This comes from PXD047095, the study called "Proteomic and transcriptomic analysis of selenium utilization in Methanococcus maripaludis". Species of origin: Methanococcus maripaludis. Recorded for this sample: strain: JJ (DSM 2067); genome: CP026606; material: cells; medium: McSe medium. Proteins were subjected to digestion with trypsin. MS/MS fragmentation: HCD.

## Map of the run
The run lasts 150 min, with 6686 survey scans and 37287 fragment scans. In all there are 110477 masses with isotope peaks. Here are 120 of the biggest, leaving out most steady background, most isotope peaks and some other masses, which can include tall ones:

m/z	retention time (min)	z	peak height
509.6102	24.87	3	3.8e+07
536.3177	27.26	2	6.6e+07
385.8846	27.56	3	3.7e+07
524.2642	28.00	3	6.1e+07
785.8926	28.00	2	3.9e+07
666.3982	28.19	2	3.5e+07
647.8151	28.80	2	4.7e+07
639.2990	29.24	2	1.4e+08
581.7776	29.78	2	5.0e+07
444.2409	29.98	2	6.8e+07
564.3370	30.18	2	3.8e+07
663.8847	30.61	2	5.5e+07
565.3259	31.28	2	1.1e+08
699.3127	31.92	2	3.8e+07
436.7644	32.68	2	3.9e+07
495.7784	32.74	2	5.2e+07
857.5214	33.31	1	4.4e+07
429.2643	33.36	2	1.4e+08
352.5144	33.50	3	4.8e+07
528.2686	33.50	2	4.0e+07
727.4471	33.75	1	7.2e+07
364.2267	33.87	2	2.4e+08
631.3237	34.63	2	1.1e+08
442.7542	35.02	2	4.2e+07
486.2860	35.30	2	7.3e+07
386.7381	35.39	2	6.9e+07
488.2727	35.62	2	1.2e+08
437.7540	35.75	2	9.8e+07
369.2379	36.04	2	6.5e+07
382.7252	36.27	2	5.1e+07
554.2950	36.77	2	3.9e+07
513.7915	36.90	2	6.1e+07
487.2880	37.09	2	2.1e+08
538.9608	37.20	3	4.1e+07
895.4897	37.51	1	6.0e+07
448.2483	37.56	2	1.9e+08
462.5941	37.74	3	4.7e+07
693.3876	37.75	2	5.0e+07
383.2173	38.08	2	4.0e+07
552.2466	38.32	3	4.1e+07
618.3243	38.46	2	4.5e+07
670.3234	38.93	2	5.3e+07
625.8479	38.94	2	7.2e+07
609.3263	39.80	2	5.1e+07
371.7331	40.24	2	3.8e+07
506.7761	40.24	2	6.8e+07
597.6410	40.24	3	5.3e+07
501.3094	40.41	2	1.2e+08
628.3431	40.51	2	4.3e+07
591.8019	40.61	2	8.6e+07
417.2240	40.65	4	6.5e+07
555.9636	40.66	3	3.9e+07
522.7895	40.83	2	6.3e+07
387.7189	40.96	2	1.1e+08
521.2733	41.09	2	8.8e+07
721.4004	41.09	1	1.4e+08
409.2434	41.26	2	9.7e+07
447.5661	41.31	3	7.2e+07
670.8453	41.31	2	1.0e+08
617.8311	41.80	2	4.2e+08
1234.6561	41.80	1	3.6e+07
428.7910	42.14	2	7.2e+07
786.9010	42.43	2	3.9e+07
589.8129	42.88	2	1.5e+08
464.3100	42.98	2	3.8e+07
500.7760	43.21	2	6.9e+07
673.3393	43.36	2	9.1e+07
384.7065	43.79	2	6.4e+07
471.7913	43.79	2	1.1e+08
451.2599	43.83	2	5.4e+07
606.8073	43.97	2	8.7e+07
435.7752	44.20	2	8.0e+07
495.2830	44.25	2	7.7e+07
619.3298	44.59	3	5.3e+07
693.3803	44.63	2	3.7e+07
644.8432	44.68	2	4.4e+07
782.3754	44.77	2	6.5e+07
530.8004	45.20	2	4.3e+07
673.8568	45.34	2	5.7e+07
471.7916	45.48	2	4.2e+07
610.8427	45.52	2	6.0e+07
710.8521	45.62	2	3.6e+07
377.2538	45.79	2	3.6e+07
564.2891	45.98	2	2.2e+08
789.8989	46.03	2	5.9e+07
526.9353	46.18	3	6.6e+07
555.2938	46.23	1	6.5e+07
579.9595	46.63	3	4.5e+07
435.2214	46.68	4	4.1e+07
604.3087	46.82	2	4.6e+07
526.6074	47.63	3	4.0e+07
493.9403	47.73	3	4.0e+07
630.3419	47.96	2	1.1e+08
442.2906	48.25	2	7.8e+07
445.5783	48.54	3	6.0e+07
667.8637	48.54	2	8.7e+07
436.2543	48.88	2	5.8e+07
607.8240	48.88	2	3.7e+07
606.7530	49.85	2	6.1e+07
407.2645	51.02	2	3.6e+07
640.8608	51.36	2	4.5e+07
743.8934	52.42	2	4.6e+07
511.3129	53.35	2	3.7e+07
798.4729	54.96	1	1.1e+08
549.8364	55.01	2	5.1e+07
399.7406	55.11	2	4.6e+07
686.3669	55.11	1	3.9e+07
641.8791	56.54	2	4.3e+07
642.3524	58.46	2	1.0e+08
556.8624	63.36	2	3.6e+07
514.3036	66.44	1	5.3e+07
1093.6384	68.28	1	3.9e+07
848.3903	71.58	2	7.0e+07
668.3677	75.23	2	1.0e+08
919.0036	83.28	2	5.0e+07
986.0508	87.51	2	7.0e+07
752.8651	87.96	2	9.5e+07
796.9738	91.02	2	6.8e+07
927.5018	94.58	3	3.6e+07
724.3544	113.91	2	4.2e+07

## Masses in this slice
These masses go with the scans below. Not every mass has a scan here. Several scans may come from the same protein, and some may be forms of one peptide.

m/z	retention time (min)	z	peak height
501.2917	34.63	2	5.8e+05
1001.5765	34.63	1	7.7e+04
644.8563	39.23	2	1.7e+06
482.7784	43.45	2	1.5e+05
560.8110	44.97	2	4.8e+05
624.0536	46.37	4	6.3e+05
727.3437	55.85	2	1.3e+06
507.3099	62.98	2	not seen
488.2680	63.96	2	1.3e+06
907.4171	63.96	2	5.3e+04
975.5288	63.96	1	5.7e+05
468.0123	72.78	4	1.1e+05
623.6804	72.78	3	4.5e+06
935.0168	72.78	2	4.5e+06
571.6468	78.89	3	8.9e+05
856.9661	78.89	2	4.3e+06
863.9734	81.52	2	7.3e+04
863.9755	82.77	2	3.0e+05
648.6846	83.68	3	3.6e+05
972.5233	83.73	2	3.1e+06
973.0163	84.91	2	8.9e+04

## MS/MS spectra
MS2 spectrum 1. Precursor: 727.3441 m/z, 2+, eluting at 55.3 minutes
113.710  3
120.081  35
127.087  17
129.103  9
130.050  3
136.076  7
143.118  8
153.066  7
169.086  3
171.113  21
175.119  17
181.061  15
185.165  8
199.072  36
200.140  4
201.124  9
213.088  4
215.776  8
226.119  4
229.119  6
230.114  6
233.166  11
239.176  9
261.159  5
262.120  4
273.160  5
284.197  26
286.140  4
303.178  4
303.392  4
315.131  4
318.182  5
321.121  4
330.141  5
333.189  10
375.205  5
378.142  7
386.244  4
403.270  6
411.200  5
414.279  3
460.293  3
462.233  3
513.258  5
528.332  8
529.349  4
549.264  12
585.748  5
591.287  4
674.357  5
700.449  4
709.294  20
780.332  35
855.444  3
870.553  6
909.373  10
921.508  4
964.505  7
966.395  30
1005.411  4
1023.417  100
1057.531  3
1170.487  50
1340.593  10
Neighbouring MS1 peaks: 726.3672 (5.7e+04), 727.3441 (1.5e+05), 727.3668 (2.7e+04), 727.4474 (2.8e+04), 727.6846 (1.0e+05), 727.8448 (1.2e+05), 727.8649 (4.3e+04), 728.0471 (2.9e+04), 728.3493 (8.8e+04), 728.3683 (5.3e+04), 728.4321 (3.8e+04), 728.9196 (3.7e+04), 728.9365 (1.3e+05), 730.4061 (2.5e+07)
Ions assigned: 175.119 -> y1 | 333.189 -> y3 | 462.233 -> y4 | 549.264 -> y5 | 709.294 -> y6 | 780.332 -> y7 | 909.373 -> y8 | 966.395 -> y9 | 1023.417 -> y10 | 1170.487 -> y11 | 585.748 -> y11^2+ | 1340.593 -> y13 | 171.113 -> b2 | 284.197 -> b3 | 674.357 -> b7 | 1005.411 -> y10-18 | 143.118 -> a2 | 233.166 -> int. LF-28 | 261.159 -> int. LF | 262.120 -> int. FGG | 315.131 -> int. GGEA | 318.182 -> int. GLF | 375.205 -> int. GLFG | 120.081 -> Imm-F
Interpretation: IGLFGGEAC[Carbamidomethyl]SESAR
Confidence: 0.99
Other contenders: none
From: Phenylacetate--CoA ligase (H0S71_05705, A0A7J9P8D3)

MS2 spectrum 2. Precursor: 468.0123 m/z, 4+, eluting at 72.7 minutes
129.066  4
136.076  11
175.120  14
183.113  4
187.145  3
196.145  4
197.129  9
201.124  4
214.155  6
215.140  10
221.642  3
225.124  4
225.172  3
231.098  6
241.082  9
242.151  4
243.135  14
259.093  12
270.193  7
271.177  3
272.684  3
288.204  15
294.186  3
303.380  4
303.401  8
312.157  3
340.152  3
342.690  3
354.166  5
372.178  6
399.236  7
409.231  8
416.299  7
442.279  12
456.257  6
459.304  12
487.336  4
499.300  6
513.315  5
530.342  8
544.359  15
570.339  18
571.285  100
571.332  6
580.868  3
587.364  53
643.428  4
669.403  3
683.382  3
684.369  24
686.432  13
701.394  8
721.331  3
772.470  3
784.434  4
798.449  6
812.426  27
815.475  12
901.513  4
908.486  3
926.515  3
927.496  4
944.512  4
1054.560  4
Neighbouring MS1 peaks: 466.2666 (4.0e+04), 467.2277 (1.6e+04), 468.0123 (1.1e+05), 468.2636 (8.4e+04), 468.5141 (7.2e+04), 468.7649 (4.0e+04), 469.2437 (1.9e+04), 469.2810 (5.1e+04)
Ions assigned: 175.120 -> y1 | 288.204 -> y2 | 459.304 -> y3 | 530.342 -> y4 | 587.364 -> y5 | 294.186 -> y5^2+ | 686.432 -> y6 | 815.475 -> y7 | 944.512 -> y8 | 270.193 -> b2 | 399.236 -> b3 | 456.257 -> b4 | 571.285 -> b5 | 684.369 -> b6 | 342.690 -> b6^2+ | 812.426 -> b7 | 1054.560 -> b9 | 271.177 -> y2-17 | 442.279 -> y3-17 | 221.642 -> y3-17^2+ | 513.315 -> y4-17 | 570.339 -> y5-17 | 669.403 -> y6-17 | 798.449 -> y7-17 | 926.515 -> y8-18 | 927.496 -> y8-17 | 908.486 -> b8-17 | 784.434 -> a7 | 129.066 -> int. GA | 214.155 -> int. LQ-28 | 215.140 -> int. LE-28 | 225.124 -> int. LE-18 | 231.098 -> int. EE-28 | 241.082 -> int. EE-18 | 242.151 -> int. LQ | 243.135 -> int. LE | 259.093 -> int. EE | 354.166 -> int. IEE-18 | 372.178 -> int. IEE
Interpretation: RLEGDLQIEEVGAK[Carbamyl]LR
Confidence: 0.90
Other contenders: none
From: Ketol-acid reductoisomerase (NADP(+)) (ilvC, Q6LZH4)

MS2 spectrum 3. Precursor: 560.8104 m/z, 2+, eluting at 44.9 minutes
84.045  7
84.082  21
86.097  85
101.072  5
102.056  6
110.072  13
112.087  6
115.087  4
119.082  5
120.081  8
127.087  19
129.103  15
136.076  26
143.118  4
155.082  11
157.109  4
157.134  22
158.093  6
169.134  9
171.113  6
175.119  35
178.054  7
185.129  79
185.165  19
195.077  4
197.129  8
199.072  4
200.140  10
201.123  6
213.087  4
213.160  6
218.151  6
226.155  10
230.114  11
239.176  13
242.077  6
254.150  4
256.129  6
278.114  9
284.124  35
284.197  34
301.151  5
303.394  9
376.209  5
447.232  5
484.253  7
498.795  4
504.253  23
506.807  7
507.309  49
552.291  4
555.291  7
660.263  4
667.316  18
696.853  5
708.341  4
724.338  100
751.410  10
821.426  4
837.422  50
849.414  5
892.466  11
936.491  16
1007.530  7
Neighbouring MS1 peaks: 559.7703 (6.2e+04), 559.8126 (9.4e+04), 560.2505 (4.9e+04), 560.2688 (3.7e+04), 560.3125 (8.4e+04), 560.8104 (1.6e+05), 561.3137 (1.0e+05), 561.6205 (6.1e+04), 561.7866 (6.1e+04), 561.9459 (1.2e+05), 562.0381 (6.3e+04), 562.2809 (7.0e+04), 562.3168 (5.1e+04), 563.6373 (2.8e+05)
Ions assigned: 175.119 -> y1 | 447.232 -> y4 | 504.253 -> y5 | 667.316 -> y6 | 724.338 -> y7 | 837.422 -> y8 | 936.491 -> y9 | 1007.530 -> y10 | 185.129 -> b2 | 284.197 -> b3 | 157.109 -> y1-18 | 158.093 -> y1-17 | 157.134 -> a2 | 552.291 -> precursor-17^2+ | 143.118 -> int. AV-28 | 171.113 -> int. AV | 185.165 -> int. VI-28 | 213.160 -> int. VI | 278.114 -> int. GYG | 84.045 -> Imm-Q-17 | 86.097 -> Imm-L/I | 101.072 -> Imm-Q | 112.087 -> Imm-R-17 | 136.076 -> Imm-Y
Interpretation: IAVIGYGSQGR
Confidence: 0.99
Other contenders: none
From: Ketol-acid reductoisomerase (NADP(+)) (ilvC, Q6LZH4)

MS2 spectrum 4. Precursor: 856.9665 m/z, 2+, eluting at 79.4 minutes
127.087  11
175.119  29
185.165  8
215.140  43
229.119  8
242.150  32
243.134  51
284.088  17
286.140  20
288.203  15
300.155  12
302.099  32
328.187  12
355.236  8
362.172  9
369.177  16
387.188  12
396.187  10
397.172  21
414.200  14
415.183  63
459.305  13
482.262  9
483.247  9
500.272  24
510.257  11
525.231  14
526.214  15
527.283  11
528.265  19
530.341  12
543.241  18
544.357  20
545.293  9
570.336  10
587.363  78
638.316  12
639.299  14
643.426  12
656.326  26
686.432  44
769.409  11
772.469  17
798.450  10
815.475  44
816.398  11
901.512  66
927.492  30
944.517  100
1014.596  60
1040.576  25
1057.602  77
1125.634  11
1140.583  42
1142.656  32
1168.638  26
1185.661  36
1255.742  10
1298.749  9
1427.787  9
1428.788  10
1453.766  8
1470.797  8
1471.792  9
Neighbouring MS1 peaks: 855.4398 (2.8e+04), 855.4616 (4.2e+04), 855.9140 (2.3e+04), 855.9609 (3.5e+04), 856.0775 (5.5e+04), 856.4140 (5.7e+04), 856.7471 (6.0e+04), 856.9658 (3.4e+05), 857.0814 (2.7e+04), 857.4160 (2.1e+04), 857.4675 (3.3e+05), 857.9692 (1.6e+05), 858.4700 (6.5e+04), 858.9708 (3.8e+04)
Compared with scan 2, this peptide measures about 156.10 Da lighter. The peaks in common include scan 2's y1, y2, y3, y4, y5, y6, y7 and y8. Moved by the same mass: scan 2's b3 to 243.134 (b2 here), b4 to 300.155 (b3 here), b5 to 415.183 (b4 here), b6 to 528.265 (b5 here), b7 to 656.326 (b6 here).
Ions assigned: 175.119 -> y1 | 288.203 -> y2 | 459.305 -> y3 | 530.341 -> y4 | 587.363 -> y5 | 686.432 -> y6 | 815.475 -> y7 | 944.517 -> y8 | 1057.602 -> y9 | 1185.661 -> y10 | 1298.749 -> y11 | 1470.797 -> y13 | 243.134 -> b2 | 300.155 -> b3 | 415.183 -> b4 | 528.265 -> b5 | 656.326 -> b6 | 769.409 -> b7 | 570.336 -> y5-17 | 798.450 -> y7-17 | 927.492 -> y8-17 | 1040.576 -> y9-17 | 1168.638 -> y10-17 | 1453.766 -> y13-17 | 397.172 -> b4-18 | 510.257 -> b5-18 | 638.316 -> b6-18 | 639.299 -> b6-17 | 215.140 -> a2 | 387.188 -> a4 | 500.272 -> a5 | 229.119 -> int. DL | 242.150 -> int. LQ | 284.088 -> int. EGD-18 | 286.140 -> int. GDL | 302.099 -> int. EGD | 355.236 -> int. LQI | 414.200 -> int. GDLQ | 1471.792 -> y13 isotope
Interpretation: LEGDLQIEEVGAK[Carbamyl]LR
Confidence: 0.90
Other contenders: none
From: Ketol-acid reductoisomerase (NADP(+)) (ilvC, Q6LZH4)

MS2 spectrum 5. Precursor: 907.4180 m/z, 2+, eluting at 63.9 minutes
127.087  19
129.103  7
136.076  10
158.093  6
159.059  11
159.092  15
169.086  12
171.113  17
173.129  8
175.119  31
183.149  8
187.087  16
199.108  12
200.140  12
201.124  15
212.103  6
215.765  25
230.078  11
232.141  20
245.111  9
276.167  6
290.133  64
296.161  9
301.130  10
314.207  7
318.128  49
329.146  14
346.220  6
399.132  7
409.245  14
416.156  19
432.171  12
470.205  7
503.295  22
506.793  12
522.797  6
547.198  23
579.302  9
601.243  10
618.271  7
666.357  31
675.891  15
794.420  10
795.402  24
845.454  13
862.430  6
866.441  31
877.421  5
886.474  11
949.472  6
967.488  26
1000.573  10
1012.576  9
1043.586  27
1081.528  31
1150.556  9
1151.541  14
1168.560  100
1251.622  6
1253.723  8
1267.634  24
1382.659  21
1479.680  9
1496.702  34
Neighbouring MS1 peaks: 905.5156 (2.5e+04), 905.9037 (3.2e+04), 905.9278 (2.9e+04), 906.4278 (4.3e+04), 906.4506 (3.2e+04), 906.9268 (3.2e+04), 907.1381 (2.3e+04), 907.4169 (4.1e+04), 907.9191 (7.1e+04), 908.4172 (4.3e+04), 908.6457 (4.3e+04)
Ions assigned: 175.119 -> y1 | 276.167 -> y2 | 503.295 -> y5 | 666.357 -> y6 | 795.402 -> y7 | 866.441 -> y8 | 967.488 -> y9 | 1081.528 -> y10 | 1168.560 -> y11 | 1267.634 -> y12 | 1382.659 -> y13 | 1496.702 -> y14 | 318.128 -> b2 | 432.171 -> b3 | 547.198 -> b4 | 158.093 -> y1-17 | 949.472 -> y9-18 | 1150.556 -> y11-18 | 1151.541 -> y11-17 | 1479.680 -> y14-17 | 290.133 -> a2 | 171.113 -> int. GL | 230.078 -> int. ND | 301.130 -> int. WN | 329.146 -> int. NDV | 416.156 -> int. WND | 136.076 -> Imm-Y | 159.092 -> Imm-W
Interpretation: MWNDVSNTAEYGGLTR
Confidence: 0.99
Other contenders: none
From: Ketol-acid reductoisomerase (NADP(+)) (ilvC, Q6LZH4)

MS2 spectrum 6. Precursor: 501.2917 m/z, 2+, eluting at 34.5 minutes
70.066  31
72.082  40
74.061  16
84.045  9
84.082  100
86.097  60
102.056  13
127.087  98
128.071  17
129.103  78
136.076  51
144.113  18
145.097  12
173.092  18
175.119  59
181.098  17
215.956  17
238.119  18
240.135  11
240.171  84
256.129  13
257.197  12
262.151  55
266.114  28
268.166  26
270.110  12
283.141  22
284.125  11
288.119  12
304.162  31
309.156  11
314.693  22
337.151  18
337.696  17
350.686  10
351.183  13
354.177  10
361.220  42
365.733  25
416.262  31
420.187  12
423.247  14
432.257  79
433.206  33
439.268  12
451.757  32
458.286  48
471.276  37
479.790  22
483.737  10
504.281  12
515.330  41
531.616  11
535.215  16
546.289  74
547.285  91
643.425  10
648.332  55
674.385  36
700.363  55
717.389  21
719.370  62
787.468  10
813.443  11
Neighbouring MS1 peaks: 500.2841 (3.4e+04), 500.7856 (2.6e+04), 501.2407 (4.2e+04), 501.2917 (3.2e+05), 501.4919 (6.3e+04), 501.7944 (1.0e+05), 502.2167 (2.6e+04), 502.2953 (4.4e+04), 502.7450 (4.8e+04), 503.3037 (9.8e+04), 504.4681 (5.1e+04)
Ions assigned: 175.119 -> y1 | 416.262 -> y4 | 515.330 -> y5 | 643.425 -> y6 | 365.733 -> y7^2+ | 423.247 -> y8^2+ | 451.757 -> y9^2+ | 129.103 -> a2 | 72.082 -> Imm-V | 84.082 -> Imm-K-17 | 86.097 -> Imm-L/I
Interpretation: VGN[Deamidated]SKVALGR
Confidence: 0.95
Other contenders: none
From: Ferrous iron transport protein A (H0S71_08180, A0A7J9NSE3)

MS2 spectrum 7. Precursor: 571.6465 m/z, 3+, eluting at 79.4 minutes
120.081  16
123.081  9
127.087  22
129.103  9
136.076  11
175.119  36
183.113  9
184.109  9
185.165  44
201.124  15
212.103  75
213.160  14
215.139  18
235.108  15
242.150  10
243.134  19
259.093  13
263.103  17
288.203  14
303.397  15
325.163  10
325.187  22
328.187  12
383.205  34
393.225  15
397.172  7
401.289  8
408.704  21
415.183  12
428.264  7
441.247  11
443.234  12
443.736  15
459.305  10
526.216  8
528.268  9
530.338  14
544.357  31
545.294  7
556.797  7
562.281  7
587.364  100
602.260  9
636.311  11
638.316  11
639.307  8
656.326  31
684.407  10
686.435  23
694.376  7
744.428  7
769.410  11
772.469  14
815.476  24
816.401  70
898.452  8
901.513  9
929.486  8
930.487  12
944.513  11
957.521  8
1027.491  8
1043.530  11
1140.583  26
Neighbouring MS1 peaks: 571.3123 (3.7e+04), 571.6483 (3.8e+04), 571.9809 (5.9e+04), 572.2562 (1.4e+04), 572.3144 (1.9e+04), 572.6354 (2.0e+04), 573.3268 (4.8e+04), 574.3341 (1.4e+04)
Same neutral mass as scan 4, at another charge and at about the same time. Shared peaks include that scan's y1, y2, y3, y4, y5, y6, y7 and y8.
Ions assigned: 175.119 -> y1 | 288.203 -> y2 | 459.305 -> y3 | 530.338 -> y4 | 587.364 -> y5 | 686.435 -> y6 | 815.476 -> y7 | 944.513 -> y8 | 243.134 -> b2 | 415.183 -> b4 | 528.268 -> b5 | 656.326 -> b6 | 769.410 -> b7 | 898.452 -> b8 | 1027.491 -> b9 | 397.172 -> b4-18 | 638.316 -> b6-18 | 215.139 -> a2
Interpretation: LEGDLQIEEVGAK[Carbamyl]LR
Confidence: 0.90
Other contenders: none
From: Ketol-acid reductoisomerase (NADP(+)) (ilvC, Q6LZH4)

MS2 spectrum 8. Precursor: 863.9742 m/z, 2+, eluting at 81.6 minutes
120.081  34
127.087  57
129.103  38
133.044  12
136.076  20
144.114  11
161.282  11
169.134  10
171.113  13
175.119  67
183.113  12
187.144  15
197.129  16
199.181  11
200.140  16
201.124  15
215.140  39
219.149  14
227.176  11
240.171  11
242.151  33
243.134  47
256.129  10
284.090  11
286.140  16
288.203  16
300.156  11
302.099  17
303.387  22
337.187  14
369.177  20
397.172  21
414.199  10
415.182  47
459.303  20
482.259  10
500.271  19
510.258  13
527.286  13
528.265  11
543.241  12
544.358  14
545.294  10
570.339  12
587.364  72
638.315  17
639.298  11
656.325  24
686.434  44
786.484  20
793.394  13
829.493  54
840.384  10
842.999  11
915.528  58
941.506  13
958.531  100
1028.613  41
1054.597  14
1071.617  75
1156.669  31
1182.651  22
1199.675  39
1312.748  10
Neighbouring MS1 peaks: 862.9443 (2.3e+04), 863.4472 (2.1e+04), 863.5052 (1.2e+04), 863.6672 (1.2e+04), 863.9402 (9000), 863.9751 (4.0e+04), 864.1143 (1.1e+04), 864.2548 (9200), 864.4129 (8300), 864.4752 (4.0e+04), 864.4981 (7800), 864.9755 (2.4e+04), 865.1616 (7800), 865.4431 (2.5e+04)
Relative to scan 4, this peptide measures about 14.02 Da heavier. The peaks in common include scan 4's b2, b3, b4, b5, b6, y1 and y2. Shifted by that mass: scan 4's y4 to 544.358 (y5 here), y7 to 829.493, y8 to 958.531, y9 to 1071.617, y10 to 1199.675.
Ions assigned: 175.119 -> y1 | 288.203 -> y2 | 544.358 -> y5 | 829.493 -> y7 | 958.531 -> y8 | 1071.617 -> y9 | 1199.675 -> y10 | 1312.748 -> y11 | 243.134 -> b2 | 300.156 -> b3 | 415.182 -> b4 | 528.265 -> b5 | 656.325 -> b6 | 941.506 -> y8-17 | 1054.597 -> y9-17 | 1182.651 -> y10-17 | 397.172 -> b4-18 | 510.258 -> b5-18 | 638.315 -> b6-18 | 639.298 -> b6-17 | 215.140 -> a2 | 500.271 -> a5 | 200.140 -> int. AK | 242.151 -> int. LQ | 284.090 -> int. EGD-18 | 286.140 -> int. E[Carbamidomethyl]V | 302.099 -> int. EGD | 414.199 -> int. GDLQ
Interpretation: LEGDLQIEE[Carbamidomethyl]VGAKLR
Confidence: 0.65
Other contenders: LEGDLQIEEVGAK[Carbamidomethyl]LR 0.10
Positional isomers that this scan does not fully resolve.
From: Ketol-acid reductoisomerase (NADP(+)) (ilvC, Q6LZH4), if the peptide is right

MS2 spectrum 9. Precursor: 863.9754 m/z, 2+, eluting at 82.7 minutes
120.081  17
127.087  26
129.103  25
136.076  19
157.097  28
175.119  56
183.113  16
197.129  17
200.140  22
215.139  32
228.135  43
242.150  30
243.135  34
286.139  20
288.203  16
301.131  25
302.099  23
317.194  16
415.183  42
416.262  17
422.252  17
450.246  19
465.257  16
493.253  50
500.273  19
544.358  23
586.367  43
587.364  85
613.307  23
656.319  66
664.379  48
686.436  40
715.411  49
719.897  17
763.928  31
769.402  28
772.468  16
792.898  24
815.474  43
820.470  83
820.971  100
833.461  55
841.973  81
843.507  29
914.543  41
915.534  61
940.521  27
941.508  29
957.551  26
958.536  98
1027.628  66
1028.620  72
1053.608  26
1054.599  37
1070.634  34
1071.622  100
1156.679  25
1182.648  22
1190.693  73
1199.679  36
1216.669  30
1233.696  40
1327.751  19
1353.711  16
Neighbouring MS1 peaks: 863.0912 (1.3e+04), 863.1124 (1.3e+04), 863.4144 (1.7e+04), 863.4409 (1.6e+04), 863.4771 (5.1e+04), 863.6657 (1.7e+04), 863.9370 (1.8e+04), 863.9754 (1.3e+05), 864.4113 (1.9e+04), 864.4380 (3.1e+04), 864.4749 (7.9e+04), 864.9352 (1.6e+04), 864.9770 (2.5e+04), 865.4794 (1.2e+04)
Against scan 4, this peptide measures about 14.02 Da heavier. The peaks in common include that scan's b2, b4, b6, y1 and y2. Moved by the same mass: scan 4's y4 to 544.358 (y5 here), y8 to 958.536, y9 to 1071.622, y10 to 1199.679.
Ions assigned: 175.119 -> y1 | 288.203 -> y2 | 544.358 -> y5 | 772.468 -> y7 | 958.536 -> y8 | 1071.622 -> y9 | 1199.679 -> y10 | 243.135 -> b2 | 415.183 -> b4 | 656.319 -> b6 | 940.521 -> y8-18 | 941.508 -> y8-17 | 1053.608 -> y9-18 | 1054.599 -> y9-17 | 1182.648 -> y10-17 | 215.139 -> a2 | 228.135 -> int. VGA | 286.139 -> int. GDL | 302.099 -> int. EGD
Interpretation: LEGDLQIE[Carbamidomethyl]EVGAKLR
Confidence: 0.75
Other contenders: none
From: Ketol-acid reductoisomerase (NADP(+)) (ilvC, Q6LZH4), if the peptide is right

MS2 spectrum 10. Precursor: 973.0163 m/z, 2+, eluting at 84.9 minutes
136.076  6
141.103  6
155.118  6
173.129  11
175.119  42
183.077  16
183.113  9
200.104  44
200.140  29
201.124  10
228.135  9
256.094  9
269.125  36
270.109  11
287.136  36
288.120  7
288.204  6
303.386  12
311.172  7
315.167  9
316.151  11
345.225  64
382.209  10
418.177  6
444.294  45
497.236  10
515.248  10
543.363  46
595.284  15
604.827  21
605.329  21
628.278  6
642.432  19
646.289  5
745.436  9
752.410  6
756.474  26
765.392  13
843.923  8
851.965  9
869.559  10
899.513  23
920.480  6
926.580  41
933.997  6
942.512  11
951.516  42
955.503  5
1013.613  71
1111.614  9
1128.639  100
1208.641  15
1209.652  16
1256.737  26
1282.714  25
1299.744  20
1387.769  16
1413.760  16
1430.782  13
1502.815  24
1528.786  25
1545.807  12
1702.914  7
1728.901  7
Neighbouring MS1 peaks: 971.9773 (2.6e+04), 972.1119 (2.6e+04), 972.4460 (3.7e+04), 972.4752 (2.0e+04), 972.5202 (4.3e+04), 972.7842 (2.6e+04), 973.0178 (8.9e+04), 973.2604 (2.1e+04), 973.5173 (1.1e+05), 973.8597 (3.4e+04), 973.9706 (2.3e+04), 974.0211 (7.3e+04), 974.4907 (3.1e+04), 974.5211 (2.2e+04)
Ions assigned: 175.119 -> y1 | 288.204 -> y2 | 345.225 -> y3 | 444.294 -> y4 | 543.363 -> y5 | 642.432 -> y6 | 756.474 -> y7 | 869.559 -> y8 | 926.580 -> y9 | 1013.613 -> y10 | 1128.639 -> y11 | 1545.807 -> y14 | 200.104 -> b2 | 287.136 -> b3 | 595.284 -> b11^2+ | 1111.614 -> y11-17 | 1413.760 -> y13-18 | 1528.786 -> y14-17 | 1728.901 -> y16-17 | 183.077 -> b2-17 | 269.125 -> b3-18 | 270.109 -> b3-17 | 382.209 -> b4-18 | 497.236 -> b5-17 | 173.129 -> int. SL-28 | 183.113 -> int. SL-18 | 200.140 -> int. LN-28 | 201.124 -> int. SL | 228.135 -> int. LN | 315.167 -> int. SLN | 418.177 -> int. NM[Oxidation]K[Formyl]
Interpretation: AQSLNM[Oxidation]K[Formyl]DSGLNVVVGLR
Confidence: 0.90
Other contenders: none
From: Ketol-acid reductoisomerase (NADP(+)) (ilvC, Q6LZH4)

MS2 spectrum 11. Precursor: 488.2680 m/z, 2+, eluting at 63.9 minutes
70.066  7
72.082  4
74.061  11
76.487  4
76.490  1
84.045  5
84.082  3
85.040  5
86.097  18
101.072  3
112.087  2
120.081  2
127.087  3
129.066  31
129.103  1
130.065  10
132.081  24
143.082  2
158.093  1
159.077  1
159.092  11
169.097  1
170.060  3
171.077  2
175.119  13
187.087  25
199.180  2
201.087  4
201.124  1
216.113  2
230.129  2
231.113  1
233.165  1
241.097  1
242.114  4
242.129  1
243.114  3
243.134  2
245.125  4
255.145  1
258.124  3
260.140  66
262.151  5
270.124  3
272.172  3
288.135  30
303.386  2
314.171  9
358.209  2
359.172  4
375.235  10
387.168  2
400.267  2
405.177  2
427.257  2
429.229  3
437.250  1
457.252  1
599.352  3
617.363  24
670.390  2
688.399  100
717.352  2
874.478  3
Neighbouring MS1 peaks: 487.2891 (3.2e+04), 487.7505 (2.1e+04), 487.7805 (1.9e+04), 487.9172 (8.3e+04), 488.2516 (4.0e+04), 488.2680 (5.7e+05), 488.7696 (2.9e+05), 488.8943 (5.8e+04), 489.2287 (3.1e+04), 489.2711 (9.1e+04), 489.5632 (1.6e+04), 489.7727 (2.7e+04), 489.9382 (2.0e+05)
Ions assigned: 175.119 -> y1 | 262.151 -> y2 | 375.235 -> y3 | 617.363 -> y5 | 688.399 -> y6 | 874.478 -> y7 | 288.135 -> b2 | 359.172 -> b3 | 158.093 -> y1-17 | 245.125 -> y2-17 | 358.209 -> y3-17 | 599.352 -> y5-18 | 670.390 -> y6-18 | 429.229 -> y7-17^2+ | 270.124 -> b2-18 | 74.061 -> a1 | 260.140 -> a2 | 201.087 -> int. AE | 201.124 -> int. IS | 230.129 -> int. WA-28 | 243.134 -> int. EL | 258.124 -> int. WA | 314.171 -> int. AEL | 387.168 -> int. WAE | 427.257 -> int. AELI | 84.045 -> Imm-E-18 | 86.097 -> Imm-L/I | 112.087 -> Imm-R-17 | 159.092 -> Imm-W
Interpretation: TWAELISR
Confidence: 0.99
Other contenders: none
From: Phenylacetate--CoA ligase (H0S71_05705, A0A7J9P8D3)

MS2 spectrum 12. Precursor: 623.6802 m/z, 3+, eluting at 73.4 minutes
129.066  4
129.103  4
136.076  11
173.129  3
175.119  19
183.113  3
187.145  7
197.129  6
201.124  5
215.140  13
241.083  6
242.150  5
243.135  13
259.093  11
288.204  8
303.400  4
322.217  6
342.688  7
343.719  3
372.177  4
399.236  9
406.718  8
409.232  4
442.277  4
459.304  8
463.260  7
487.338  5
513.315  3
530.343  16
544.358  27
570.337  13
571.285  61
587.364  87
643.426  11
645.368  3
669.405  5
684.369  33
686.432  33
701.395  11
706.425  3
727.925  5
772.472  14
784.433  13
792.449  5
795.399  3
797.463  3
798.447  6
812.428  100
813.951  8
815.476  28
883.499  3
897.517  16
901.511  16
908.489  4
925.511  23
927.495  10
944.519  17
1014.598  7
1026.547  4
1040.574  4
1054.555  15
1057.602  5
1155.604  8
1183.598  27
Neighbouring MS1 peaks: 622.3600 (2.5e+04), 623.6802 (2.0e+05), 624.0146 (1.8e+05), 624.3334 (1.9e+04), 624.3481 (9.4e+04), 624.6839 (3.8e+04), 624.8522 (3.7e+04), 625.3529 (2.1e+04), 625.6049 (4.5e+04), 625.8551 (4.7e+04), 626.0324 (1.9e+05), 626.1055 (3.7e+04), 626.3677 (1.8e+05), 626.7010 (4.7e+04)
The same neutral mass as scan 2, at another charge. The peaks in common include that scan's y1, y2, y3, y4, y5, y6, y7 and y8.
Ions assigned: 175.119 -> y1 | 288.204 -> y2 | 459.304 -> y3 | 530.343 -> y4 | 587.364 -> y5 | 686.432 -> y6 | 343.719 -> y6^2+ | 815.476 -> y7 | 944.519 -> y8 | 1057.602 -> y9 | 399.236 -> b3 | 571.285 -> b5 | 684.369 -> b6 | 342.688 -> b6^2+ | 812.428 -> b7 | 406.718 -> b7^2+ | 925.511 -> b8 | 463.260 -> b8^2+ | 1054.555 -> b9 | 1183.598 -> b10 | 442.277 -> y3-17 | 513.315 -> y4-17 | 570.337 -> y5-17 | 669.405 -> y6-17 | 797.463 -> y7-18 | 798.447 -> y7-17 | 927.495 -> y8-17 | 1040.574 -> y9-17 | 795.399 -> b7-17 | 908.489 -> b8-17 | 784.433 -> a7 | 897.517 -> a8 | 1155.604 -> a10 | 129.066 -> int. GA | 215.140 -> int. LE-28 | 241.083 -> int. EE-18 | 242.150 -> int. LQ | 243.135 -> int. LE | 259.093 -> int. EE | 372.177 -> int. IEE
Interpretation: RLEGDLQIEEVGAK[Carbamyl]LR
Confidence: 0.90
Other contenders: none
From: Ketol-acid reductoisomerase (NADP(+)) (ilvC, Q6LZH4)

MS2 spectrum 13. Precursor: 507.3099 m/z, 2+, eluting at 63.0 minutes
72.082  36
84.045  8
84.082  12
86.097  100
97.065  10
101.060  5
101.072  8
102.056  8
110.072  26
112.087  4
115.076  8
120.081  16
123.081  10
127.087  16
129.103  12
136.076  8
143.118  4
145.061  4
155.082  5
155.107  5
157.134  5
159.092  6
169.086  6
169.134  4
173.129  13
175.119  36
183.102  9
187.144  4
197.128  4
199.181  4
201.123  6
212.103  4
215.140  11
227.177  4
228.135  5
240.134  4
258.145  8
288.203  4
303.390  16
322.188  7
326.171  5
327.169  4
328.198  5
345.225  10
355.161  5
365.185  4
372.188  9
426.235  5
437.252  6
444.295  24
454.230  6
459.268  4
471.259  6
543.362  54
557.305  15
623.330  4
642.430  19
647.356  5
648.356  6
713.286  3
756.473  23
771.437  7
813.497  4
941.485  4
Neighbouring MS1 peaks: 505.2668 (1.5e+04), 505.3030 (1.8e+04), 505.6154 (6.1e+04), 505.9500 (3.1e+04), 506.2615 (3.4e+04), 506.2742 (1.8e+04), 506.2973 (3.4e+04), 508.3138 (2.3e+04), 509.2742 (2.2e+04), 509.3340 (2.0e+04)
Against scan 10, this peptide measures about 931.41 Da lighter. Shared peaks include scan 10's y1, y2, y3, y4, y5, y6 and y7.
Ions assigned: 175.119 -> y1 | 288.203 -> y2 | 345.225 -> y3 | 444.295 -> y4 | 543.362 -> y5 | 642.430 -> y6 | 756.473 -> y7 | 145.061 -> b2 | 258.145 -> b3 | 372.188 -> b4 | 471.259 -> b5 | 328.198 -> y3-17 | 240.134 -> b3-18 | 355.161 -> b4-17 | 454.230 -> b5-17 | 228.135 -> int. LN | 72.082 -> Imm-V | 86.097 -> Imm-L/I | 112.087 -> Imm-R-17
Interpretation: SGLNVVVGLR
Confidence: 0.99
Other contenders: none
From: Ketol-acid reductoisomerase (NADP(+)) (ilvC, Q6LZH4)

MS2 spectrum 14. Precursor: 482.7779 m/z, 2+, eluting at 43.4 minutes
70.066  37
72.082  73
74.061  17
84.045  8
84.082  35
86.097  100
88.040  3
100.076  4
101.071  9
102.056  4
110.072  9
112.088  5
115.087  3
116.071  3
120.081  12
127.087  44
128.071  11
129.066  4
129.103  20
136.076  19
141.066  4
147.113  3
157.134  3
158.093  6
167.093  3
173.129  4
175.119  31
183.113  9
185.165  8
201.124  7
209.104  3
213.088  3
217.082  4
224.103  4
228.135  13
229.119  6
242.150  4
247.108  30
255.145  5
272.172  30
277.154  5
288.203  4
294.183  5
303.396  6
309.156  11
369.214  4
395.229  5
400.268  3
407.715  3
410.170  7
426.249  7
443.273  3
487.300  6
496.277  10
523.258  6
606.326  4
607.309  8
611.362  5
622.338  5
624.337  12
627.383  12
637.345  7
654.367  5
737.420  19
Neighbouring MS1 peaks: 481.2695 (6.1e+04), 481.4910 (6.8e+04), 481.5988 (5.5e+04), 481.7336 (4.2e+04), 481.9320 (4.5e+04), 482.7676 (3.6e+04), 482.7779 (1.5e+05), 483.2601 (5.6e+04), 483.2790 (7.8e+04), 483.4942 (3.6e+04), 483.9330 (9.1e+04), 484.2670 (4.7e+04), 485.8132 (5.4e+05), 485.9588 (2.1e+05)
Ions assigned: 147.113 -> y1 | 294.183 -> y2 | 395.229 -> y3 | 496.277 -> y4 | 624.337 -> y5 | 737.420 -> y6 | 369.214 -> y6^2+ | 129.066 -> b2 | 228.135 -> b3 | 129.103 -> y1-18 | 277.154 -> y2-17 | 606.326 -> y5-18 | 607.309 -> y5-17 | 101.071 -> a2 | 72.082 -> Imm-V | 74.061 -> Imm-T | 84.045 -> Imm-Q-17 | 84.082 -> Imm-K-17 | 86.097 -> Imm-L/I | 120.081 -> Imm-F
Interpretation: AGVIQTTFK
Confidence: 0.99
Other contenders: none
From: Ketol-acid reductoisomerase (NADP(+)) (ilvC, Q6LZH4)

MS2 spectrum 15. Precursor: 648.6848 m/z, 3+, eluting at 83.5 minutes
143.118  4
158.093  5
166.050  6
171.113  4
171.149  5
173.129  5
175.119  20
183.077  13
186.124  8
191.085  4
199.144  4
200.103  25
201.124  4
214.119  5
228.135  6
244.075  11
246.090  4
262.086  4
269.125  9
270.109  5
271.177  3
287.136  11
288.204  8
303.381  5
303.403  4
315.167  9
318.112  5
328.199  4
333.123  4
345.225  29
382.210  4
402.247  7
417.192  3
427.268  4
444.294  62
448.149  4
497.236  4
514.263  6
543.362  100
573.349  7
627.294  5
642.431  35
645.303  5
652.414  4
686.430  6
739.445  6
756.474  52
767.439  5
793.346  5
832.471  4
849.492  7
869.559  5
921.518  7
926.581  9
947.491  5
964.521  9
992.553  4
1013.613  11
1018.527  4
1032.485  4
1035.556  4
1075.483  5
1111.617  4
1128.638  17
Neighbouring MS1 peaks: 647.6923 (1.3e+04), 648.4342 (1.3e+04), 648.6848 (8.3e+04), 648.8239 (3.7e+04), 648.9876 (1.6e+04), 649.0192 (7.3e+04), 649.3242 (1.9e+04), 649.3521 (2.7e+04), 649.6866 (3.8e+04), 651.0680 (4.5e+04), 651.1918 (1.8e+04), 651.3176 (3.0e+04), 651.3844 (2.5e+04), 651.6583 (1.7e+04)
Compared with scan 13, the neutral mass is about 930.43 Da heavier. Shared peaks include scan 13's y1, y2, y3, y4, y5, y6 and y7. Shifted by that mass: scan 13's b2 to 1075.483 (b10 here).
Ions assigned: 175.119 -> y1 | 288.204 -> y2 | 345.225 -> y3 | 444.294 -> y4 | 543.362 -> y5 | 642.431 -> y6 | 756.474 -> y7 | 869.559 -> y8 | 926.581 -> y9 | 1013.613 -> y10 | 1128.638 -> y11 | 200.103 -> b2 | 287.136 -> b3 | 514.263 -> b5 | 645.303 -> b6 | 1075.483 -> b10 | 158.093 -> y1-17 | 271.177 -> y2-17 | 328.199 -> y3-17 | 427.268 -> y4-17 | 739.445 -> y7-17 | 1111.617 -> y11-17 | 183.077 -> b2-17 | 269.125 -> b3-18 | 270.109 -> b3-17 | 382.210 -> b4-18 | 497.236 -> b5-17 | 627.294 -> b6-18 | 143.118 -> int. GL-28 | 171.113 -> int. GL | 171.149 -> int. VV-28 | 173.129 -> int. SL-28 | 186.124 -> int. NV-28 | 199.144 -> int. VV | 201.124 -> int. SL | 214.119 -> int. NV | 228.135 -> int. LN | 246.090 -> int. NM | 315.167 -> int. SLN | 417.192 -> int. NMK[Carbamyl]
Interpretation: AQSLNMK[Carbamyl]DSGLNVVVGLR
Confidence: 0.90
Other contenders: none
From: Ketol-acid reductoisomerase (NADP(+)) (ilvC, Q6LZH4)

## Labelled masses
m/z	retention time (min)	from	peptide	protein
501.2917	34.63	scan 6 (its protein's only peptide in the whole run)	VGN[Deamidated]SKVALGR	Ferrous iron transport protein A (A0A7J9NSE3) (rests on one peptide)
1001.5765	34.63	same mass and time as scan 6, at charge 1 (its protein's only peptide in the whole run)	VGN[Deamidated]SKVALGR	Ferrous iron transport protein A (A0A7J9NSE3) (rests on one peptide)
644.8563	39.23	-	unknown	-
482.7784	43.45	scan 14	AGVIQTTFK	ilvC
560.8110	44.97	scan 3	IAVIGYGSQGR	ilvC
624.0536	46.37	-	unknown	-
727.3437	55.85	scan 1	IGLFGGEAC[Carbamidomethyl]SESAR	Phenylacetate--CoA ligase (A0A7J9P8D3)
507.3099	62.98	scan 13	SGLNVVVGLR	ilvC
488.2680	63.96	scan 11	TWAELISR	Phenylacetate--CoA ligase (A0A7J9P8D3)
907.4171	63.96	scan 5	MWNDVSNTAEYGGLTR	ilvC
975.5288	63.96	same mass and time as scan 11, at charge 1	TWAELISR	Phenylacetate--CoA ligase (A0A7J9P8D3)
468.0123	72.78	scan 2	RLEGDLQIEEVGAK[Carbamyl]LR	ilvC
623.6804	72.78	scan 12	RLEGDLQIEEVGAK[Carbamyl]LR	ilvC
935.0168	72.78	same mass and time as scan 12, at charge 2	RLEGDLQIEEVGAK[Carbamyl]LR	ilvC
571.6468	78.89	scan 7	LEGDLQIEEVGAK[Carbamyl]LR	ilvC
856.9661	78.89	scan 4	LEGDLQIEEVGAK[Carbamyl]LR	ilvC
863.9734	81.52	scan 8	LEGDLQIEE[Carbamidomethyl]VGAKLR (uncertain)	ilvC, if the peptide is right
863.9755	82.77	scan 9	LEGDLQIE[Carbamidomethyl]EVGAKLR (uncertain)	ilvC, if the peptide is right
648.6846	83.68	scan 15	AQSLNMK[Carbamyl]DSGLNVVVGLR	ilvC
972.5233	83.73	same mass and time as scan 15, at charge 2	AQSLNMK[Carbamyl]DSGLNVVVGLR	ilvC
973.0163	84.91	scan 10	AQSLNM[Oxidation]K[Formyl]DSGLNVVVGLR	ilvC

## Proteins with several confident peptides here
- Scans 1 and 11: 2 peptides of Phenylacetate--CoA ligase (H0S71_05705, A0A7J9P8D3). These scans cover residues 108-115 and 206-219 of its 433 residues.
- Scans 2, 3, 4, 5, 7, 10, 12, 13, 14 and 15: 7 peptides of Ketol-acid reductoisomerase (NADP(+)) (ilvC, Q6LZH4). These scans cover residues 19-47, 176-184, 246-261 and 306-321 of its 330 residues. Scans 8 and 9 may belong here too.